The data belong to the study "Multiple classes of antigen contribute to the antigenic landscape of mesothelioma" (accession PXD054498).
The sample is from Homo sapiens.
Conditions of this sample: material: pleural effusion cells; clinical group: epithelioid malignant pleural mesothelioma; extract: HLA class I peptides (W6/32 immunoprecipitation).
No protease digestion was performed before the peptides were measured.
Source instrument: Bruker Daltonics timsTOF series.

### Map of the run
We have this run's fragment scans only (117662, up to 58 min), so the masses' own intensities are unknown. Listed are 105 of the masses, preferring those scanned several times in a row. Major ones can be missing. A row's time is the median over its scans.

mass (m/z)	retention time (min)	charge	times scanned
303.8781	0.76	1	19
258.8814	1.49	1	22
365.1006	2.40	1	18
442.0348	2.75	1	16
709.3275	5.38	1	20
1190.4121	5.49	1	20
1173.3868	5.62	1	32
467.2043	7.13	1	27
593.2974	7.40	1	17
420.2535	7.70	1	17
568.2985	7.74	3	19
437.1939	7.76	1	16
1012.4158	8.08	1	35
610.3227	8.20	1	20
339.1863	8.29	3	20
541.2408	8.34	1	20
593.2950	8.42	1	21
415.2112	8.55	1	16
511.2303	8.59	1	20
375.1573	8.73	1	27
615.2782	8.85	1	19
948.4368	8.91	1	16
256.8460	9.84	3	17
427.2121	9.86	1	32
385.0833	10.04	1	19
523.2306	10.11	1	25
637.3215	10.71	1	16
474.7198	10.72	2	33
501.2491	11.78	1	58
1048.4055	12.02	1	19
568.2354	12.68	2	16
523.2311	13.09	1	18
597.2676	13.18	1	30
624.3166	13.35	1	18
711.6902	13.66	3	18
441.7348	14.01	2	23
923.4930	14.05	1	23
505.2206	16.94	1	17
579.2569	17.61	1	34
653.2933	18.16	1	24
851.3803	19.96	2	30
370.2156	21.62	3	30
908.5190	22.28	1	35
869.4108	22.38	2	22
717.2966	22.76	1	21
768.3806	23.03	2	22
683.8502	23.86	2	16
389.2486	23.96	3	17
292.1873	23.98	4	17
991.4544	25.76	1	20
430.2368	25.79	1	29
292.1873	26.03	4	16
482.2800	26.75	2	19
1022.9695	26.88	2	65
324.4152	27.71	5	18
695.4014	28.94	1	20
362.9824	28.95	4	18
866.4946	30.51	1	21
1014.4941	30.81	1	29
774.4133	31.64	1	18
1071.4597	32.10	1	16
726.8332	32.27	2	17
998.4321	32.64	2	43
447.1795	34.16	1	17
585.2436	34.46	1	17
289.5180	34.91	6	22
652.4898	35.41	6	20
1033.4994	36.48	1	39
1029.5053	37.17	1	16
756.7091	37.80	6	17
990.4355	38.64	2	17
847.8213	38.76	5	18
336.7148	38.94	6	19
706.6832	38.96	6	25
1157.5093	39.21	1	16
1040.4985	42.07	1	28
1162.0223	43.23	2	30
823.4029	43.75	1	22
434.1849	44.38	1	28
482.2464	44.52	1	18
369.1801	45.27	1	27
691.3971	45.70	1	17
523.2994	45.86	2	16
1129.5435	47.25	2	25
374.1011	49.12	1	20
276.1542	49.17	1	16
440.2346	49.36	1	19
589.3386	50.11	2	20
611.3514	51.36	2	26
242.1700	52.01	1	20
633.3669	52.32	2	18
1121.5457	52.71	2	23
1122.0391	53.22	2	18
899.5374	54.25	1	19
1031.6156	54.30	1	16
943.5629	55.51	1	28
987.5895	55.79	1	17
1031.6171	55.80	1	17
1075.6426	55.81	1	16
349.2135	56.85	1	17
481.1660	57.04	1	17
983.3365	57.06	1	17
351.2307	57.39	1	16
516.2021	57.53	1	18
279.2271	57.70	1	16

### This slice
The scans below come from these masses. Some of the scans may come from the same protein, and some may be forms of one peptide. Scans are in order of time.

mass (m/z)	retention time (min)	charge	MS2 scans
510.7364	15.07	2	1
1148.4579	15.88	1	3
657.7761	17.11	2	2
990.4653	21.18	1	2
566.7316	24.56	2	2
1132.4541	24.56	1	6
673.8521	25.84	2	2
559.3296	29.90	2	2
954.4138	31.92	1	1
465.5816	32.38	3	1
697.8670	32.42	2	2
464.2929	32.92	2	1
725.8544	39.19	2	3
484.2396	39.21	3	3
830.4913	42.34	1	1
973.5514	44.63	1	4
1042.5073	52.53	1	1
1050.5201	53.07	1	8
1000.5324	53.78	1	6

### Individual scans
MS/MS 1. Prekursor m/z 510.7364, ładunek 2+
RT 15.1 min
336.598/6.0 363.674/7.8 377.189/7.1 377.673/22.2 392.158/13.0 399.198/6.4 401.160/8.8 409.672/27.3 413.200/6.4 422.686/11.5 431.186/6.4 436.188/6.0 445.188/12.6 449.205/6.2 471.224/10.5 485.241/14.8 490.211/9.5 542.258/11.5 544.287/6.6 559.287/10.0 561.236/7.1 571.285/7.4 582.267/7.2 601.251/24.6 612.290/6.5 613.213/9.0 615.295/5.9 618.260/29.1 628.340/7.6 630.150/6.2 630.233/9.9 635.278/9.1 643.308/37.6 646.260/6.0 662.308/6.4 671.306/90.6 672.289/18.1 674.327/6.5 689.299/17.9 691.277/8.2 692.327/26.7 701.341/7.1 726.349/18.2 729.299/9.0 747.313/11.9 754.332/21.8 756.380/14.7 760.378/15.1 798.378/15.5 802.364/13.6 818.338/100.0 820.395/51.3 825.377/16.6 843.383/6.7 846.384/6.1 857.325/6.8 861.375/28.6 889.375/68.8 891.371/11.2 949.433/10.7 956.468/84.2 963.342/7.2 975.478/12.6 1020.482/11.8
What it could be:
#1 AEQRGEM[Oxidation]AL [99%]
Source protein: Keratin, type II cytoskeletal 6A (KRT6A, P02538) (or a close relative), a common contaminant
Fragment assignments: 401.160 b7-NH3^2, 409.672 b7^2, 436.188 b8-H2O^2, 445.188 b8^2, 471.224 int EQRG, 485.241 b4, 542.258 b5, 628.340 y6-CH4SO, 643.308 a6, 671.306 b6, 674.327 y6-H2O, 692.327 y6, 754.332 b7-CH4SO, 802.364 y7-H2O, 818.338 b7, 820.395 y7, 825.377 b8-CH4SO, 861.375 a8, 889.375 b8, 949.433 y8

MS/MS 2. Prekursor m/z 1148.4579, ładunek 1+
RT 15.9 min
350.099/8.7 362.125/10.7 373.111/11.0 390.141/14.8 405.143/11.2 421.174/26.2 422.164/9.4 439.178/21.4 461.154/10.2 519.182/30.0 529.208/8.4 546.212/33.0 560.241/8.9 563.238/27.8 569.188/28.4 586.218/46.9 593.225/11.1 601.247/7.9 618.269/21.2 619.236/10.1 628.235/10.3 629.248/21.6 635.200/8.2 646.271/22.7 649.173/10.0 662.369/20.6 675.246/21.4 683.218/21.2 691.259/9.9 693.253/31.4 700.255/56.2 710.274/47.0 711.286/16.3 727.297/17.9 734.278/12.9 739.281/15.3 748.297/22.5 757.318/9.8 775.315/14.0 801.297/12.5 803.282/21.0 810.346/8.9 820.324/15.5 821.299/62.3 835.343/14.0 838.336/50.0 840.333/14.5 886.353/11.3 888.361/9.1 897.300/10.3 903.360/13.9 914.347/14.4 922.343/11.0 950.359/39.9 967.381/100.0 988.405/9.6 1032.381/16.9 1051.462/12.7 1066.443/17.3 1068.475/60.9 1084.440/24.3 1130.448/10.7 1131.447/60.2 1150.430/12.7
What it could be:
#1 FSDVNM[Oxidation]QEY [99%]
Source protein: Nuclear autoantigen Sp-100 (SP100, P23497)
Fragment assignments: 390.141 int NM[Oxidation]Q, 405.143 int M[Oxidation]QE, 421.174 y3-H2O, 439.178 y3, 519.182 int NM[Oxidation]QE, 546.212 b5-NH3, 563.238 b5, 569.188 y4-NH3, 586.218 y4, 646.271 b6-CH4SO, 683.218 y5-NH3, 693.253 b6-NH3, 700.255 y5, 710.274 b6, 711.286 b6 13C, 810.346 a7, 820.324 b7-H2O, 821.299 b7-NH3, 838.336 b7, 914.347 y7, 950.359 b8-NH3, 967.381 b8, 1084.440 precursor-CH4SO, 1130.448 precursor-H2O

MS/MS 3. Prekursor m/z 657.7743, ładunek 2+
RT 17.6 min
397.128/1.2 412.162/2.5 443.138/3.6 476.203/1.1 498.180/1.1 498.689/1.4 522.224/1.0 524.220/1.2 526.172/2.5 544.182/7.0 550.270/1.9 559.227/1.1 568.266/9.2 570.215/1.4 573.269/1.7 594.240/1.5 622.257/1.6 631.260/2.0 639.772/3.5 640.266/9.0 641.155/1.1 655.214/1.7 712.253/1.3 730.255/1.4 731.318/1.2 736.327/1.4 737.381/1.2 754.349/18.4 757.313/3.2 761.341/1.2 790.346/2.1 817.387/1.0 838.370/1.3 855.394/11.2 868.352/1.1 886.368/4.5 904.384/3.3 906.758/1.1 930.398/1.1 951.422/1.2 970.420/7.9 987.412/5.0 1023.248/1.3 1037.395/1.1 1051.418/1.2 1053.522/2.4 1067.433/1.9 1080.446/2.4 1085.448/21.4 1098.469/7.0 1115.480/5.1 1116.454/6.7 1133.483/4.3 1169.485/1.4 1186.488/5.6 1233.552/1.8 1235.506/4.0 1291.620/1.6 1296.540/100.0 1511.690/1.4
What it could be:
#1 QTDDTWRTEY [99%]
Source protein: Zinc finger MYM-type protein 2 (ZMYM2, Q9UBW7)
Fragment assignments: 412.162 y3, 443.138 b4-NH3, 544.182 b5-NH3, 550.270 y4-H2O, 568.266 y4, 573.269 int WRTE, 730.255 b6-NH3, 736.327 y5-H2O, 754.349 y5, 838.370 y6-NH3, 855.394 y6, 886.368 b7-NH3, 970.420 y7, 987.412 b8-NH3, 1067.433 y8-H2O, 1085.448 y8, 1115.480 b9-H2O, 1116.454 b9-NH3, 1133.483 b9, 1169.485 y9-NH3, 1186.488 y9

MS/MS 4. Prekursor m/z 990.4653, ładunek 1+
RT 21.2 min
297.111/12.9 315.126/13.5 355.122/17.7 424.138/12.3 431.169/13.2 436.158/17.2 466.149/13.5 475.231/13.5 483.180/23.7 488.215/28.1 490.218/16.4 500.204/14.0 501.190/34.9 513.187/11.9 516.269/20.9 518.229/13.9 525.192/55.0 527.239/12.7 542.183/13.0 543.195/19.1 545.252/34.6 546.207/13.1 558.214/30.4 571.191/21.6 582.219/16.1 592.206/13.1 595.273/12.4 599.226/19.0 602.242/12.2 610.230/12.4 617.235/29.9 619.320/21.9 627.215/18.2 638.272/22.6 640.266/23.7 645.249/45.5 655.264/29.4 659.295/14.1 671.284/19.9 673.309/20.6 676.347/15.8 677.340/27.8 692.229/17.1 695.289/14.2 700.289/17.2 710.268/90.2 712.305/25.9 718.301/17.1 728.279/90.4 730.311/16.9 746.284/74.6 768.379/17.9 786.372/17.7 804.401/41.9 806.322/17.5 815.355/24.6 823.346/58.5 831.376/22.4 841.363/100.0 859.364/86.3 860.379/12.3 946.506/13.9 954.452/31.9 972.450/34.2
What it could be:
#1 GEQGEGSTIL [99%]
Source protein: Signal transducer and activator of transcription 6 (STAT6, P42226)
Fragment assignments: 315.126 b3, 483.180 b5-H2O, 501.190 b5, 558.214 b6, 619.320 y6, 627.215 b7-H2O, 645.249 b7, 676.347 y7, 718.301 a8, 728.279 b8-H2O, 746.284 b8, 786.372 y8-H2O, 804.401 y8, 831.376 a9, 841.363 b9-H2O, 859.364 b9, 860.379 b9 13C, 972.450 precursor-H2O

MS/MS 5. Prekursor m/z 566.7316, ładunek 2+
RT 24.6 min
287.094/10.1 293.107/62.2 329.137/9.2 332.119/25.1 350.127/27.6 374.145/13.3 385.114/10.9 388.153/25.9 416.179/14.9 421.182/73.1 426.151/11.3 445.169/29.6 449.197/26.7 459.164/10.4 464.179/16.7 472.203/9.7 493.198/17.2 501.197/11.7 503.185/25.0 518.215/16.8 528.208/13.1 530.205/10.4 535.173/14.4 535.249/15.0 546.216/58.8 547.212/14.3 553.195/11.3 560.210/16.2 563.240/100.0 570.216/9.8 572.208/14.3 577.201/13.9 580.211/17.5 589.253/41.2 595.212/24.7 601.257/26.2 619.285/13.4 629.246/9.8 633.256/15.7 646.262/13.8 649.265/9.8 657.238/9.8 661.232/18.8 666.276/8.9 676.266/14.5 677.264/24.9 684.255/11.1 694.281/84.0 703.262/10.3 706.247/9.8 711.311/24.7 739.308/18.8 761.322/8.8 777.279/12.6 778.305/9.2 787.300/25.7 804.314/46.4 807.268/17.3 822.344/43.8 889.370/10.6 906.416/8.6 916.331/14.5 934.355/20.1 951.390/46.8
Against scan 2, this peptide measures about 16.00 Da lighter. Shared peaks include that scan's b5. Moved by the same mass: that scan's b6 to 694.281, b7 to 822.344, b8 to 951.390, y4 to 570.216, y5 to 684.255.
What it could be:
#1 FSDVNMQEY [99%]
Source protein: Nuclear autoantigen Sp-100 (SP100, P23497)
Fragment assignments: 293.107 y2-H2O, 329.137 int DVN, 332.119 b3-H2O, 350.127 b3, 374.145 int NMQ, 416.179 int SDVN, 449.197 b4, 503.185 int NMQE, 535.249 a5, 546.216 b5-NH3, 547.212 b5-NH3 13C, 553.195 y4-NH3, 563.240 b5, 570.216 y4, 666.276 a6, 676.266 b6-H2O, 677.264 b6-NH3, 684.255 y5, 694.281 b6, 804.314 b7-H2O, 822.344 b7, 934.355 b8-NH3, 951.390 b8

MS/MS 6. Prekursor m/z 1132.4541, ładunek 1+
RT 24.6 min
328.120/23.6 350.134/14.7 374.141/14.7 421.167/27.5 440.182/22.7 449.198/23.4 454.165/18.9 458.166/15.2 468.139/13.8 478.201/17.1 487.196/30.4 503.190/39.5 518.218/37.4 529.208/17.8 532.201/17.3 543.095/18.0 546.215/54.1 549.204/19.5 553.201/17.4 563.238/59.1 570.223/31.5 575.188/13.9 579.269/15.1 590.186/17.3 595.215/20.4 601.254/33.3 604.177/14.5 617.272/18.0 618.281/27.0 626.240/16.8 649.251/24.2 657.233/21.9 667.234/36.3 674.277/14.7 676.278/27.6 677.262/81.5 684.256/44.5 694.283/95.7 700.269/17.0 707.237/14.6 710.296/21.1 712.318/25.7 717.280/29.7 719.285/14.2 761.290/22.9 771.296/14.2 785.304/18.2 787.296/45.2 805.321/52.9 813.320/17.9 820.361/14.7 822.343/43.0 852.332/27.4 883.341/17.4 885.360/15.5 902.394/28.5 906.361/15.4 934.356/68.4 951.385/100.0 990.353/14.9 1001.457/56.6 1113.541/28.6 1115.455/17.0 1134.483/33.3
Same neutral mass as scan 5, at another charge and at about the same time. Recurring here: scan 5's b3, b4, b5, b6, b7, b8, y4 and y5.
What it could be:
#1 FSDVNMQEY [99%]
Source protein: Nuclear autoantigen Sp-100 (SP100, P23497)
Fragment assignments: 350.134 b3, 421.167 y3-H2O, 449.198 b4, 503.190 int NMQE, 546.215 b5-NH3, 553.201 y4-NH3, 563.238 b5, 570.223 y4, 667.234 y5-NH3, 676.278 b6-H2O, 677.262 b6-NH3, 684.256 y5, 694.283 b6, 805.321 b7-NH3, 822.343 b7, 934.356 b8-NH3, 951.385 b8

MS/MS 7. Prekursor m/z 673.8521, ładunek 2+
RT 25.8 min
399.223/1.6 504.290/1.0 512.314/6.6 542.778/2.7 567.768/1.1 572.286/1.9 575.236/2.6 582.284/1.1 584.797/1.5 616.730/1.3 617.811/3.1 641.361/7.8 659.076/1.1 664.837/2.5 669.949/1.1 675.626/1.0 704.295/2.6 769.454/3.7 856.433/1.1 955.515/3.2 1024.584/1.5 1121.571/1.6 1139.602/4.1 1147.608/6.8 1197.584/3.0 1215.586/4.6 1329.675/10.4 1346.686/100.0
What it could be:
#1 REIIEKADEML [99%]
Source protein: Serine/threonine-protein kinase WNK1 (WNK1, Q9H4A3)
Fragment assignments: 399.223 b3, 512.314 b4, 542.778 b9^2, 641.361 b5, 664.837 precursor-H2O^2, 769.454 b6, 955.515 b8, 1197.584 b10-H2O, 1215.586 b10, 1346.686 precursor

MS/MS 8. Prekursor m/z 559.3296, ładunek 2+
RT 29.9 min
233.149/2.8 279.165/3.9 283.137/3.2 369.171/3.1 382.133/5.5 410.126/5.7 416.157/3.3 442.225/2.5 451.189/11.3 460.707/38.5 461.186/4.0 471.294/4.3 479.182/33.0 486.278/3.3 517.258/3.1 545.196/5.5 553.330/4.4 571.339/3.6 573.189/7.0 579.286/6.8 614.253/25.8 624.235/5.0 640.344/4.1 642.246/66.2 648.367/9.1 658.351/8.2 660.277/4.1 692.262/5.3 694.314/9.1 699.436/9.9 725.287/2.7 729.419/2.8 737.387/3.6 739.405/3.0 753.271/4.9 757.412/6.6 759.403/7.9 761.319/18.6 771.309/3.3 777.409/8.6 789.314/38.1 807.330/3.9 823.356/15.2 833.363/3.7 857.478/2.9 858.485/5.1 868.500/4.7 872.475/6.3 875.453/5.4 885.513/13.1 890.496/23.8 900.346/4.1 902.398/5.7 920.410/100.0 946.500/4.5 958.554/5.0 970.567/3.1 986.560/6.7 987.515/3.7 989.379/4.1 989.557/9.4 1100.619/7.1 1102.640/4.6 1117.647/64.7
What it could be:
#1 KVLETKWTL [99%]
Source protein: Keratin, type II cytoskeletal 6A (KRT6A, P02538) (or a close relative), a common contaminant
Fragment assignments: 233.149 y2, 486.278 y8-H2O^2, 553.330 b5-H2O, 571.339 b5, 648.367 y5, 699.436 b6, 759.403 y6-H2O, 777.409 y6, 872.475 y7-H2O, 885.513 b7, 890.496 y7, 958.554 a8, 986.560 b8, 989.557 y8, 1117.647 precursor

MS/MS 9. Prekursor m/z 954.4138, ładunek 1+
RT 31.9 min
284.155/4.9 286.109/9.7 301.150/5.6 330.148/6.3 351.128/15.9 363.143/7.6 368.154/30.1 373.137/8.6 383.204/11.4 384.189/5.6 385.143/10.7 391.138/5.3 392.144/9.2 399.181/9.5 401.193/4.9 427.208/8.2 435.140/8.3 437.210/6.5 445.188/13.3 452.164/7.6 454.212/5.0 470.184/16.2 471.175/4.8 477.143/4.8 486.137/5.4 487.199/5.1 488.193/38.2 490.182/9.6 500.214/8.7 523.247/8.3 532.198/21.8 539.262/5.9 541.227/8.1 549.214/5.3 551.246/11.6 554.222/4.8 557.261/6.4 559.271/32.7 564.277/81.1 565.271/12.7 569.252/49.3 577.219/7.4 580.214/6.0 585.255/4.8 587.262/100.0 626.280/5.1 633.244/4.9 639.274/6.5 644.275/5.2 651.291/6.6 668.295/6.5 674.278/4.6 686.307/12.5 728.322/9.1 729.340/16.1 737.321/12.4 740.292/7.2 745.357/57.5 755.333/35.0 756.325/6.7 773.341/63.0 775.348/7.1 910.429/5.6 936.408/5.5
What it could be:
#1 STDSPVWY [99%]
Source protein: Zinc finger MYM-type protein 2 (ZMYM2, Q9UBW7)
Fragment assignments: 284.155 int SPV, 363.143 a4, 368.154 y2, 373.137 b4-H2O, 383.204 int PVW, 391.138 b4, 399.181 int DSPV, 470.184 b5-H2O, 488.193 b5, 559.271 a6, 564.277 y4, 565.271 y4 13C, 569.252 b6-H2O, 587.262 b6, 651.291 y5, 755.333 b7-H2O, 756.325 b7-H2O 13C, 773.341 b7, 936.408 precursor-H2O

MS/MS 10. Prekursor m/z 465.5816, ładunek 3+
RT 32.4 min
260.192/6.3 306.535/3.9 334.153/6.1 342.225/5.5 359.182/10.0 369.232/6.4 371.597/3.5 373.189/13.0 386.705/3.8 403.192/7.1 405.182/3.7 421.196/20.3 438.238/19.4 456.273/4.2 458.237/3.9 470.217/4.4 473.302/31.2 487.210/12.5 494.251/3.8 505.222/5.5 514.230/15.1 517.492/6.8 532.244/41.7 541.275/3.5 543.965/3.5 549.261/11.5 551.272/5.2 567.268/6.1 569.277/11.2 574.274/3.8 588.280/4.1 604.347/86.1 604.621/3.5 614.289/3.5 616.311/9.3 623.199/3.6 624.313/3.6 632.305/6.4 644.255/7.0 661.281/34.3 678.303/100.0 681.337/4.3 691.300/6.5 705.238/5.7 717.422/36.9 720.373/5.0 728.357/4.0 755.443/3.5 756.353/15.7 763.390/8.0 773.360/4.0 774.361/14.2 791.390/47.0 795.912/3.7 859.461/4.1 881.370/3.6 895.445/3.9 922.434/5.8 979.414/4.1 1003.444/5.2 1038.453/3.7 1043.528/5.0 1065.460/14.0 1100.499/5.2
What it could be:
#1 KEYQELMNVKL [99%]
Source protein: Keratin, type II cytoskeletal 6A (KRT6A, P02538) (or a close relative), a common contaminant
Fragment assignments: 260.192 y2, 342.225 y3-NH3, 403.192 b3-H2O, 421.196 b3, 456.273 y4-NH3, 458.237 int LMNV, 473.302 y4, 532.244 b4-NH3, 549.261 b4, 569.277 y9^2, 604.347 y5, 632.305 b10^2, 661.281 b5-NH3, 678.303 b5, 717.422 y6, 763.390 a6, 773.360 b6-H2O, 774.361 b6-NH3, 791.390 b6, 922.434 b7

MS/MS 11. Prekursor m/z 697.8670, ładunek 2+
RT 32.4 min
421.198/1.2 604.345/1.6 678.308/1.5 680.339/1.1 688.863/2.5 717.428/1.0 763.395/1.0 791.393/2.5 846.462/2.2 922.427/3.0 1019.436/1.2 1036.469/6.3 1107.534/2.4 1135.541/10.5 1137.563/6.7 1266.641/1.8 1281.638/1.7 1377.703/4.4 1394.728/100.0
The same neutral mass as scan 10, at another charge and at about the same time. Shared peaks include that scan's b3, b5, b6, b7, y5 and y6.
What it could be:
#1 KEYQELMNVKL [99%]
Source protein: Keratin, type II cytoskeletal 6A (KRT6A, P02538) (or a close relative), a common contaminant
Fragment assignments: 421.198 b3, 604.345 y5, 678.308 b5, 688.863 precursor-H2O^2, 717.428 y6, 763.395 a6, 791.393 b6, 846.462 y7, 922.427 b7, 1019.436 b8-NH3, 1036.469 b8, 1107.534 a9, 1135.541 b9, 1137.563 y9, 1266.641 y10, 1394.728 precursor

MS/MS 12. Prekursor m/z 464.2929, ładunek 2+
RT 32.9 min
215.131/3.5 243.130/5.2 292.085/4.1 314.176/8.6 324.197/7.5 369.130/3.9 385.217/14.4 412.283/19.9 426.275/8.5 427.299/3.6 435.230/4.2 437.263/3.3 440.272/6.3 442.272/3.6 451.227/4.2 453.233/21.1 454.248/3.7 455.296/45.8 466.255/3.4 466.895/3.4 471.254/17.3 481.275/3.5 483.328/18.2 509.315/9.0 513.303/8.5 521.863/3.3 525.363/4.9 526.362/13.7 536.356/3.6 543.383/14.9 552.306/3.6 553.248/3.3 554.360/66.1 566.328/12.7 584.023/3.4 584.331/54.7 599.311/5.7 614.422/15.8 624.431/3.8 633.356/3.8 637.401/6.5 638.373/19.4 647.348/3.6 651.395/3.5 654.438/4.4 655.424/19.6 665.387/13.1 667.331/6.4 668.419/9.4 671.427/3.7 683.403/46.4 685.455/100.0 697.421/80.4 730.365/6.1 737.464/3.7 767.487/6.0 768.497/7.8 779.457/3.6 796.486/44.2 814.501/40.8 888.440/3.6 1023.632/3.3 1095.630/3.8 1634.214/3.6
What it could be:
#1 LEAAKALVL [99%]
Source protein: Signal transducer and activator of transcription 6 (STAT6, P42226)
Fragment assignments: 243.130 b2, 314.176 b3, 412.283 int KALV, 455.296 precursor-H2O^2, 513.303 b5, 526.362 y5-NH3, 543.383 y5, 566.328 b6-H2O, 584.331 b6, 614.422 y6, 668.419 y7-NH3, 685.455 y7, 697.421 b7, 768.497 a8, 779.457 b8-NH3, 796.486 b8, 814.501 y8

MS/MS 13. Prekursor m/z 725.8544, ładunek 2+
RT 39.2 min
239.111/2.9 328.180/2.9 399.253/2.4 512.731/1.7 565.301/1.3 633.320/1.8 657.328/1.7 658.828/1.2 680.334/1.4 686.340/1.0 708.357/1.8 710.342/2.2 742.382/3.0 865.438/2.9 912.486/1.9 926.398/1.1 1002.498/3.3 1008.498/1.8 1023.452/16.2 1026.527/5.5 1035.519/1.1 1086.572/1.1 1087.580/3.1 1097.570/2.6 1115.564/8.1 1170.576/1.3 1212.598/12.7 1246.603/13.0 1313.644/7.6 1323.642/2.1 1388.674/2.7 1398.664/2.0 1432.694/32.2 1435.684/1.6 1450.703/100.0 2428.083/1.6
What it could be:
#1 HTWNGIRHLMW [99%]
Source protein: Succinate dehydrogenase cytochrome b560 subunit, mitochondrial (SDHC, Q99643)
Fragment assignments: 239.111 b2, 657.328 y10^2, 742.382 y5, 865.438 b7, 912.486 y7, 1002.498 b8, 1026.527 y8, 1087.580 a9, 1097.570 b9-H2O, 1115.564 b9, 1212.598 y9, 1246.603 b10, 1313.644 y10, 1450.703 precursor

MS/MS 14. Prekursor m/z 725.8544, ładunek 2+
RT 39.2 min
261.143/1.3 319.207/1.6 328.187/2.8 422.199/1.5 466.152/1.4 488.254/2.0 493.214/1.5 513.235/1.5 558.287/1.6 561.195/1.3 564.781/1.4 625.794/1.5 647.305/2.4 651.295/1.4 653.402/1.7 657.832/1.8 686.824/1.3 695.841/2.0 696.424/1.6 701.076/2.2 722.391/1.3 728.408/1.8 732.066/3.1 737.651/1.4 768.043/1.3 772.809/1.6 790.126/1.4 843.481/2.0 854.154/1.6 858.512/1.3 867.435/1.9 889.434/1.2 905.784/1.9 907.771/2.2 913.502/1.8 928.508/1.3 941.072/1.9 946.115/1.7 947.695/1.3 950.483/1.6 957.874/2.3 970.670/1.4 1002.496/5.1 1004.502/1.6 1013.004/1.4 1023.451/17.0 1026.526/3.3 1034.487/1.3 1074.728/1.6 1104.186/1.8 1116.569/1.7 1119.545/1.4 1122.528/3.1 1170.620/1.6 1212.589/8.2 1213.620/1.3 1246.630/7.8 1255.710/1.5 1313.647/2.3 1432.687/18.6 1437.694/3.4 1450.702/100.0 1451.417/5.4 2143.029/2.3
Same precursor as scan 13 and at about the same time. Shared peaks include that scan's b8, b10, y8, y9 and y10.
What it could be:
#1 HTWNGIRHLMW [90%]
Source protein: Succinate dehydrogenase cytochrome b560 subunit, mitochondrial (SDHC, Q99643)
Fragment assignments: 558.287 b9^2, 1002.496 b8, 1026.526 y8, 1212.589 y9, 1246.630 b10, 1313.647 y10, 1450.702 precursor

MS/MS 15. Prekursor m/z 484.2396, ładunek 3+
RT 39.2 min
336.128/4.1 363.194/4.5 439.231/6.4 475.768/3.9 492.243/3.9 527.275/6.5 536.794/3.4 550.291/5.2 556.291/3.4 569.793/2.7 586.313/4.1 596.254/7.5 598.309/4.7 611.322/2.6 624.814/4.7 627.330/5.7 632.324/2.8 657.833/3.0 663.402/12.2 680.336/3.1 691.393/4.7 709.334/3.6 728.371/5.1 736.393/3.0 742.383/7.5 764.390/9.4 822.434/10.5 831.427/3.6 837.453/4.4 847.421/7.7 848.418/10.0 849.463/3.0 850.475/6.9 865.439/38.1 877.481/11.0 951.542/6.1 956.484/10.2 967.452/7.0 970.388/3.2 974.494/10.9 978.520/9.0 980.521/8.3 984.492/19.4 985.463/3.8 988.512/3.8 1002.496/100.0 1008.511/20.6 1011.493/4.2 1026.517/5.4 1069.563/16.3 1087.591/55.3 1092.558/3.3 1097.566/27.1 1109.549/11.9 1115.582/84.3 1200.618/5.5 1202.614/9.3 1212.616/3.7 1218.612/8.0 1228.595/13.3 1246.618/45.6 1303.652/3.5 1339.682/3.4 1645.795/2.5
The same neutral mass as scan 13, in a different charge state and at about the same time. Recurring here: that scan's b7, b8, b9, b10, y5, y8 and y9.
What it could be:
#1 HTWNGIRHLMW [99%]
Source protein: Succinate dehydrogenase cytochrome b560 subunit, mitochondrial (SDHC, Q99643)
Fragment assignments: 336.128 y2, 596.254 b5, 709.334 b6, 742.383 y5, 837.453 a7, 847.421 b7-H2O, 848.418 b7-NH3, 865.439 b7, 974.494 a8, 984.492 b8-H2O, 985.463 b8-NH3, 1002.496 b8, 1026.517 y8, 1087.591 a9, 1097.566 b9-H2O, 1115.582 b9, 1212.616 y9, 1218.612 a10, 1228.595 b10-H2O, 1246.618 b10

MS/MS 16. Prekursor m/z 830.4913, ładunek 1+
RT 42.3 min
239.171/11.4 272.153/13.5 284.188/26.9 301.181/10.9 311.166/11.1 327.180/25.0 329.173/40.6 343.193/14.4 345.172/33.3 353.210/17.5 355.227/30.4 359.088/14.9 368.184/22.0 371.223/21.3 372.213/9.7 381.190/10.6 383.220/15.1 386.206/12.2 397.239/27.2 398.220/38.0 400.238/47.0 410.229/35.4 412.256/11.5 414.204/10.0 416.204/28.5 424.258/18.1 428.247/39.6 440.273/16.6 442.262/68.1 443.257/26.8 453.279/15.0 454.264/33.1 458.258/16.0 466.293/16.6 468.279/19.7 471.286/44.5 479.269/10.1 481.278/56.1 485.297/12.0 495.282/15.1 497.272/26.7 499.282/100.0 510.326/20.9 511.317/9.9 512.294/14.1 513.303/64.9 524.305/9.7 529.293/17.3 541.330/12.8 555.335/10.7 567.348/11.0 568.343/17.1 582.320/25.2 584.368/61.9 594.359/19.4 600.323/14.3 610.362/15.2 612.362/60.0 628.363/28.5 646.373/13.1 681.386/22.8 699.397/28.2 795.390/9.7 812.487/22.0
What it could be:
#1 LAVASGLSL [80%]
#2 GLLSALGSL [15%]
Source protein: H(+)/Cl(-) exchange transporter 3 (CLCN3, P51790), if the peptide is right
Fragment assignments, assuming the first: 284.188 b3, 329.173 int AVAS, 345.172 int SGLS, 355.227 b4, 371.223 y4-H2O, 424.258 b5-H2O, 442.262 b5, 458.258 y5-H2O, 471.286 a6, 481.278 b6-H2O, 499.282 b6, 529.293 y6-H2O, 584.368 a7, 594.359 b7-H2O, 612.362 b7, 628.363 y7-H2O, 646.373 y7, 681.386 b8-H2O, 699.397 b8, 812.487 precursor-H2O

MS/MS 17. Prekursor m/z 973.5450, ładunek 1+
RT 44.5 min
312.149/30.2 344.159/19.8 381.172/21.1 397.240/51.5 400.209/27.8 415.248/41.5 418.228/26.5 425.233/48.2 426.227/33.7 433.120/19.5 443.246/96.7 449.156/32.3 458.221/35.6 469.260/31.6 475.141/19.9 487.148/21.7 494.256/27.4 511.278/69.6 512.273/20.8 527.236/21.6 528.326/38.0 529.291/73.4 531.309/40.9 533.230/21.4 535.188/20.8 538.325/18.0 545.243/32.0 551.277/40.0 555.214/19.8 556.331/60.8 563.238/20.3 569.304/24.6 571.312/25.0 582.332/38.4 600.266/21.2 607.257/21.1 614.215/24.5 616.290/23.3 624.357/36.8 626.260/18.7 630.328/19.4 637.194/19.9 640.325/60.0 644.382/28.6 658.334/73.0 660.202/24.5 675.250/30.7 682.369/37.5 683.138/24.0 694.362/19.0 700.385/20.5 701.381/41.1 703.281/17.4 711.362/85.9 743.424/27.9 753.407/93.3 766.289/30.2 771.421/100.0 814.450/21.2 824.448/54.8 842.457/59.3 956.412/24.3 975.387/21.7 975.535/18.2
What it could be:
#1 LESIISGAAL [99%]
Source protein: Catenin alpha-1 (CTNNA1, P35221) (or a close relative)
Fragment assignments: 415.248 a4, 418.228 y5, 443.246 b4, 531.309 y6, 538.325 b5-H2O, 556.331 b5, 682.369 b7-H2O, 700.385 b7, 743.424 a8, 753.407 b8-H2O, 771.421 b8, 824.448 b9-H2O, 842.457 b9

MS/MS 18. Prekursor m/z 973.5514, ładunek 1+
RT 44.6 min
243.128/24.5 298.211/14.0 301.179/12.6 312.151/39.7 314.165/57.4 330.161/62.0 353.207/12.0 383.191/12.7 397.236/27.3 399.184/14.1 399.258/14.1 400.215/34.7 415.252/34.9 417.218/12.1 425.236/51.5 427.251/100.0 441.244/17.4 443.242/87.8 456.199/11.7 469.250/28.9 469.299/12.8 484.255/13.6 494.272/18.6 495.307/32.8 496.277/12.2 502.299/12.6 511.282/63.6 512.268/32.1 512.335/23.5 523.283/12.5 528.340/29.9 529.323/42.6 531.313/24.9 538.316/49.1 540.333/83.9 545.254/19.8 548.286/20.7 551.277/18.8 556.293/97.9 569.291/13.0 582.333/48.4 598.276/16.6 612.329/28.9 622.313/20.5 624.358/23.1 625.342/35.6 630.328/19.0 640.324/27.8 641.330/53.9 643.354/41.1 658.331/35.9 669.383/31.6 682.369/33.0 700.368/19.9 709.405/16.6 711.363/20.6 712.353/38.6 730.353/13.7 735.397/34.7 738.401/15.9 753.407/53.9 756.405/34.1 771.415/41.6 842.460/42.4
The same precursor as scan 17 and at about the same time. Recurring here: that scan's b4, b8, b9 and y6.
What it could be:
#1 LESIISGAAL [99%]
Source protein: Catenin alpha-1 (CTNNA1, P35221) (or a close relative)
Fragment assignments: 243.128 b2, 330.161 b3, 400.215 y5-H2O, 415.252 a4, 443.242 b4, 531.313 y6, 538.316 b5-H2O, 625.342 b6-H2O, 643.354 b6, 682.369 b7-H2O, 700.368 b7, 753.407 b8-H2O, 771.415 b8, 842.460 b9
Probable co-eluting peptide: IEALLESSL (1+), giving 314.165 b3, 427.251 b4, 540.333 b5, 548.286 y5, 756.405 b7

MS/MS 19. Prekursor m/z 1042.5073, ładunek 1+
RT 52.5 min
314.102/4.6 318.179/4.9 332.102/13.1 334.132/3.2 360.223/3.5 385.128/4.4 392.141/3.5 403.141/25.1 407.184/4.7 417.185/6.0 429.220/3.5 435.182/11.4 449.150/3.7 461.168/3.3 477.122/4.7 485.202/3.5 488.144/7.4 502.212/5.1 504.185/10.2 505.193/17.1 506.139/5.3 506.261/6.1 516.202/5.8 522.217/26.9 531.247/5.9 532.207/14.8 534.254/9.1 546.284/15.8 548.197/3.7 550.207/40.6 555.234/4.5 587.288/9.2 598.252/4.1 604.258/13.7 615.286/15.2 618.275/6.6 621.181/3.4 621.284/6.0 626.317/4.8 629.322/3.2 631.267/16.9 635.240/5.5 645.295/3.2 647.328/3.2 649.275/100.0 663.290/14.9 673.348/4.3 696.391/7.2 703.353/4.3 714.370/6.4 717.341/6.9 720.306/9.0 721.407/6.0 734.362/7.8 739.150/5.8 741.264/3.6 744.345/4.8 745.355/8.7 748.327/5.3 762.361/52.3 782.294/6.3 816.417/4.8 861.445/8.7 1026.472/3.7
What it could be:
#1 DTDAFVLVY [99%]
Source protein: Ras-like protein family member 10A (RASL10A, Q92737)
Fragment assignments: 318.179 int AFV, 332.102 b3, 334.132 int DAF, 360.223 int FVL, 385.128 b4-H2O, 403.141 b4, 435.182 int TDAF, 522.217 a5, 532.207 b5-H2O, 550.207 b5, 621.284 a6, 631.267 b6-H2O, 649.275 b6, 734.362 a7, 744.345 b7-H2O, 762.361 b7

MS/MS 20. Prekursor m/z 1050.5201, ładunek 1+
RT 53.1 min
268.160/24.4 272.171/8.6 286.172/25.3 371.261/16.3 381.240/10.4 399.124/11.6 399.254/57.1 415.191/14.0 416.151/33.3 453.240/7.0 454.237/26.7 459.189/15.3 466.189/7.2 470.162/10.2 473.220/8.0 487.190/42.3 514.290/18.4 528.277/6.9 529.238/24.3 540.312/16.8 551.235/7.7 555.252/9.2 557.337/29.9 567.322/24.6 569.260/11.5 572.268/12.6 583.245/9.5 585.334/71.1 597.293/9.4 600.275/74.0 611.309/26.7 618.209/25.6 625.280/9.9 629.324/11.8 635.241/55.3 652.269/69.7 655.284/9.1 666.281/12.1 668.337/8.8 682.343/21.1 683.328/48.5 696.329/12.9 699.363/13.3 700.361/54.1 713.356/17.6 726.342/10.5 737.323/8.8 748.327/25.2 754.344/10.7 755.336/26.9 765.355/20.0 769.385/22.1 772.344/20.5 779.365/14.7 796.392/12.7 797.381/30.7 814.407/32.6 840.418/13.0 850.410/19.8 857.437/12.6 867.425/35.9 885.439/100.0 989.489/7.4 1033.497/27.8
What it could be:
#1 ATILWDNAF [99%]
Source protein: Signal transducer and activator of transcription 6 (STAT6, P42226)
Fragment assignments: 286.172 b3, 371.261 a4, 381.240 b4-H2O, 399.254 b4, 415.191 int LWD, 416.151 int WDN, 466.189 y4, 487.190 int WDNA, 514.290 int TILW, 528.277 int ILWD, 529.238 int LWDN, 557.337 a5, 567.322 b5-H2O, 585.334 b5, 635.241 y5-NH3, 652.269 y5, 682.343 b6-H2O, 700.361 b6, 748.327 y6-NH3, 765.355 y6, 796.392 b7-H2O, 797.381 b7-NH3, 814.407 b7, 857.437 a8, 867.425 b8-H2O, 885.439 b8, 1033.497 precursor-NH3

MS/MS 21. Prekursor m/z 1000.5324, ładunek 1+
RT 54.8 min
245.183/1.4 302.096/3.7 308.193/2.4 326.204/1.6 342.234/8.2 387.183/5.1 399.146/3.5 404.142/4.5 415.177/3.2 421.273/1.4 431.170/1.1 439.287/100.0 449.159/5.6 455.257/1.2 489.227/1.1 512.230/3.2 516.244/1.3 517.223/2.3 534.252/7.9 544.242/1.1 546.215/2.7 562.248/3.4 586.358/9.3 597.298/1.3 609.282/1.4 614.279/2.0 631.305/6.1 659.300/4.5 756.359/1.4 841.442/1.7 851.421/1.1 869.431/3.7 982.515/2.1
What it could be:
#1 GEDIFPPLL [95%]
Source protein: Signal transducer and activator of transcription 6 (STAT6, P42226)
Fragment assignments: 245.183 y2, 302.096 b3, 308.193 int PPL, 342.234 y3, 387.183 a4, 415.177 b4, 421.273 y4-H2O, 439.287 y4, 455.257 int IFPP, 534.252 a5, 544.242 b5-H2O, 562.248 b5, 586.358 y5, 631.305 a6, 659.300 b6, 756.359 b7, 841.442 a8, 851.421 b8-H2O, 869.431 b8, 982.515 precursor-H2O

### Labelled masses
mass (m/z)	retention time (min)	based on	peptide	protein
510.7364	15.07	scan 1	AEQRGEM[Oxidation]AL	KRT6A (or a close relative), a contaminant
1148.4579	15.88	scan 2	FSDVNM[Oxidation]QEY	SP100
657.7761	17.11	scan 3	QTDDTWRTEY	ZMYM2
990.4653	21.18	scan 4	GEQGEGSTIL	STAT6
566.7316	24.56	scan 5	FSDVNMQEY	SP100
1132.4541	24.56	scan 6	FSDVNMQEY	SP100
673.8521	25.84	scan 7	REIIEKADEML	WNK1
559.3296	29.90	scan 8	KVLETKWTL	KRT6A (or a close relative), a contaminant
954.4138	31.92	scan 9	STDSPVWY	ZMYM2
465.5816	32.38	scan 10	KEYQELMNVKL	KRT6A (or a close relative), a contaminant
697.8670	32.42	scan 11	KEYQELMNVKL	KRT6A (or a close relative), a contaminant
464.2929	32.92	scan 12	LEAAKALVL	STAT6
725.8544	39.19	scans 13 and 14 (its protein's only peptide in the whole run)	HTWNGIRHLMW	SDHC (rests on one peptide)
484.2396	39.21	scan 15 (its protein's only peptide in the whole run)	HTWNGIRHLMW	SDHC (rests on one peptide)
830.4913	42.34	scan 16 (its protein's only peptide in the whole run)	LAVASGLSL (uncertain)	CLCN3, if the peptide is right (rests on one peptide)
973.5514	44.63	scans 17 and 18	LESIISGAAL	CTNNA1 (or a close relative)
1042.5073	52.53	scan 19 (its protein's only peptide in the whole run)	DTDAFVLVY	RASL10A (rests on one peptide)
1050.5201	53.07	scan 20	ATILWDNAF	STAT6
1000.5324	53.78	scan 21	GEDIFPPLL	STAT6

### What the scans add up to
- Scans 1, 8, 10 and 11: 3 peptides of Keratin, type II cytoskeletal 6A (KRT6A, P02538), a common contaminant. These scans cover residues 189-197, 412-420 and 446-456 of its 564 residues. 2 of the peptides could also come from a close relative.
- Scans 3 and 9: 2 peptides of Zinc finger MYM-type protein 2 (ZMYM2, Q9UBW7). These scans cover residues 873-882 and 1334-1341 of its 1377 residues.
- Scans 4, 12, 20 and 21: 4 peptides of Signal transducer and activator of transcription 6 (STAT6, P42226). These scans cover residues 69-78, 190-198, 424-432 and 787-795 of its 847 residues.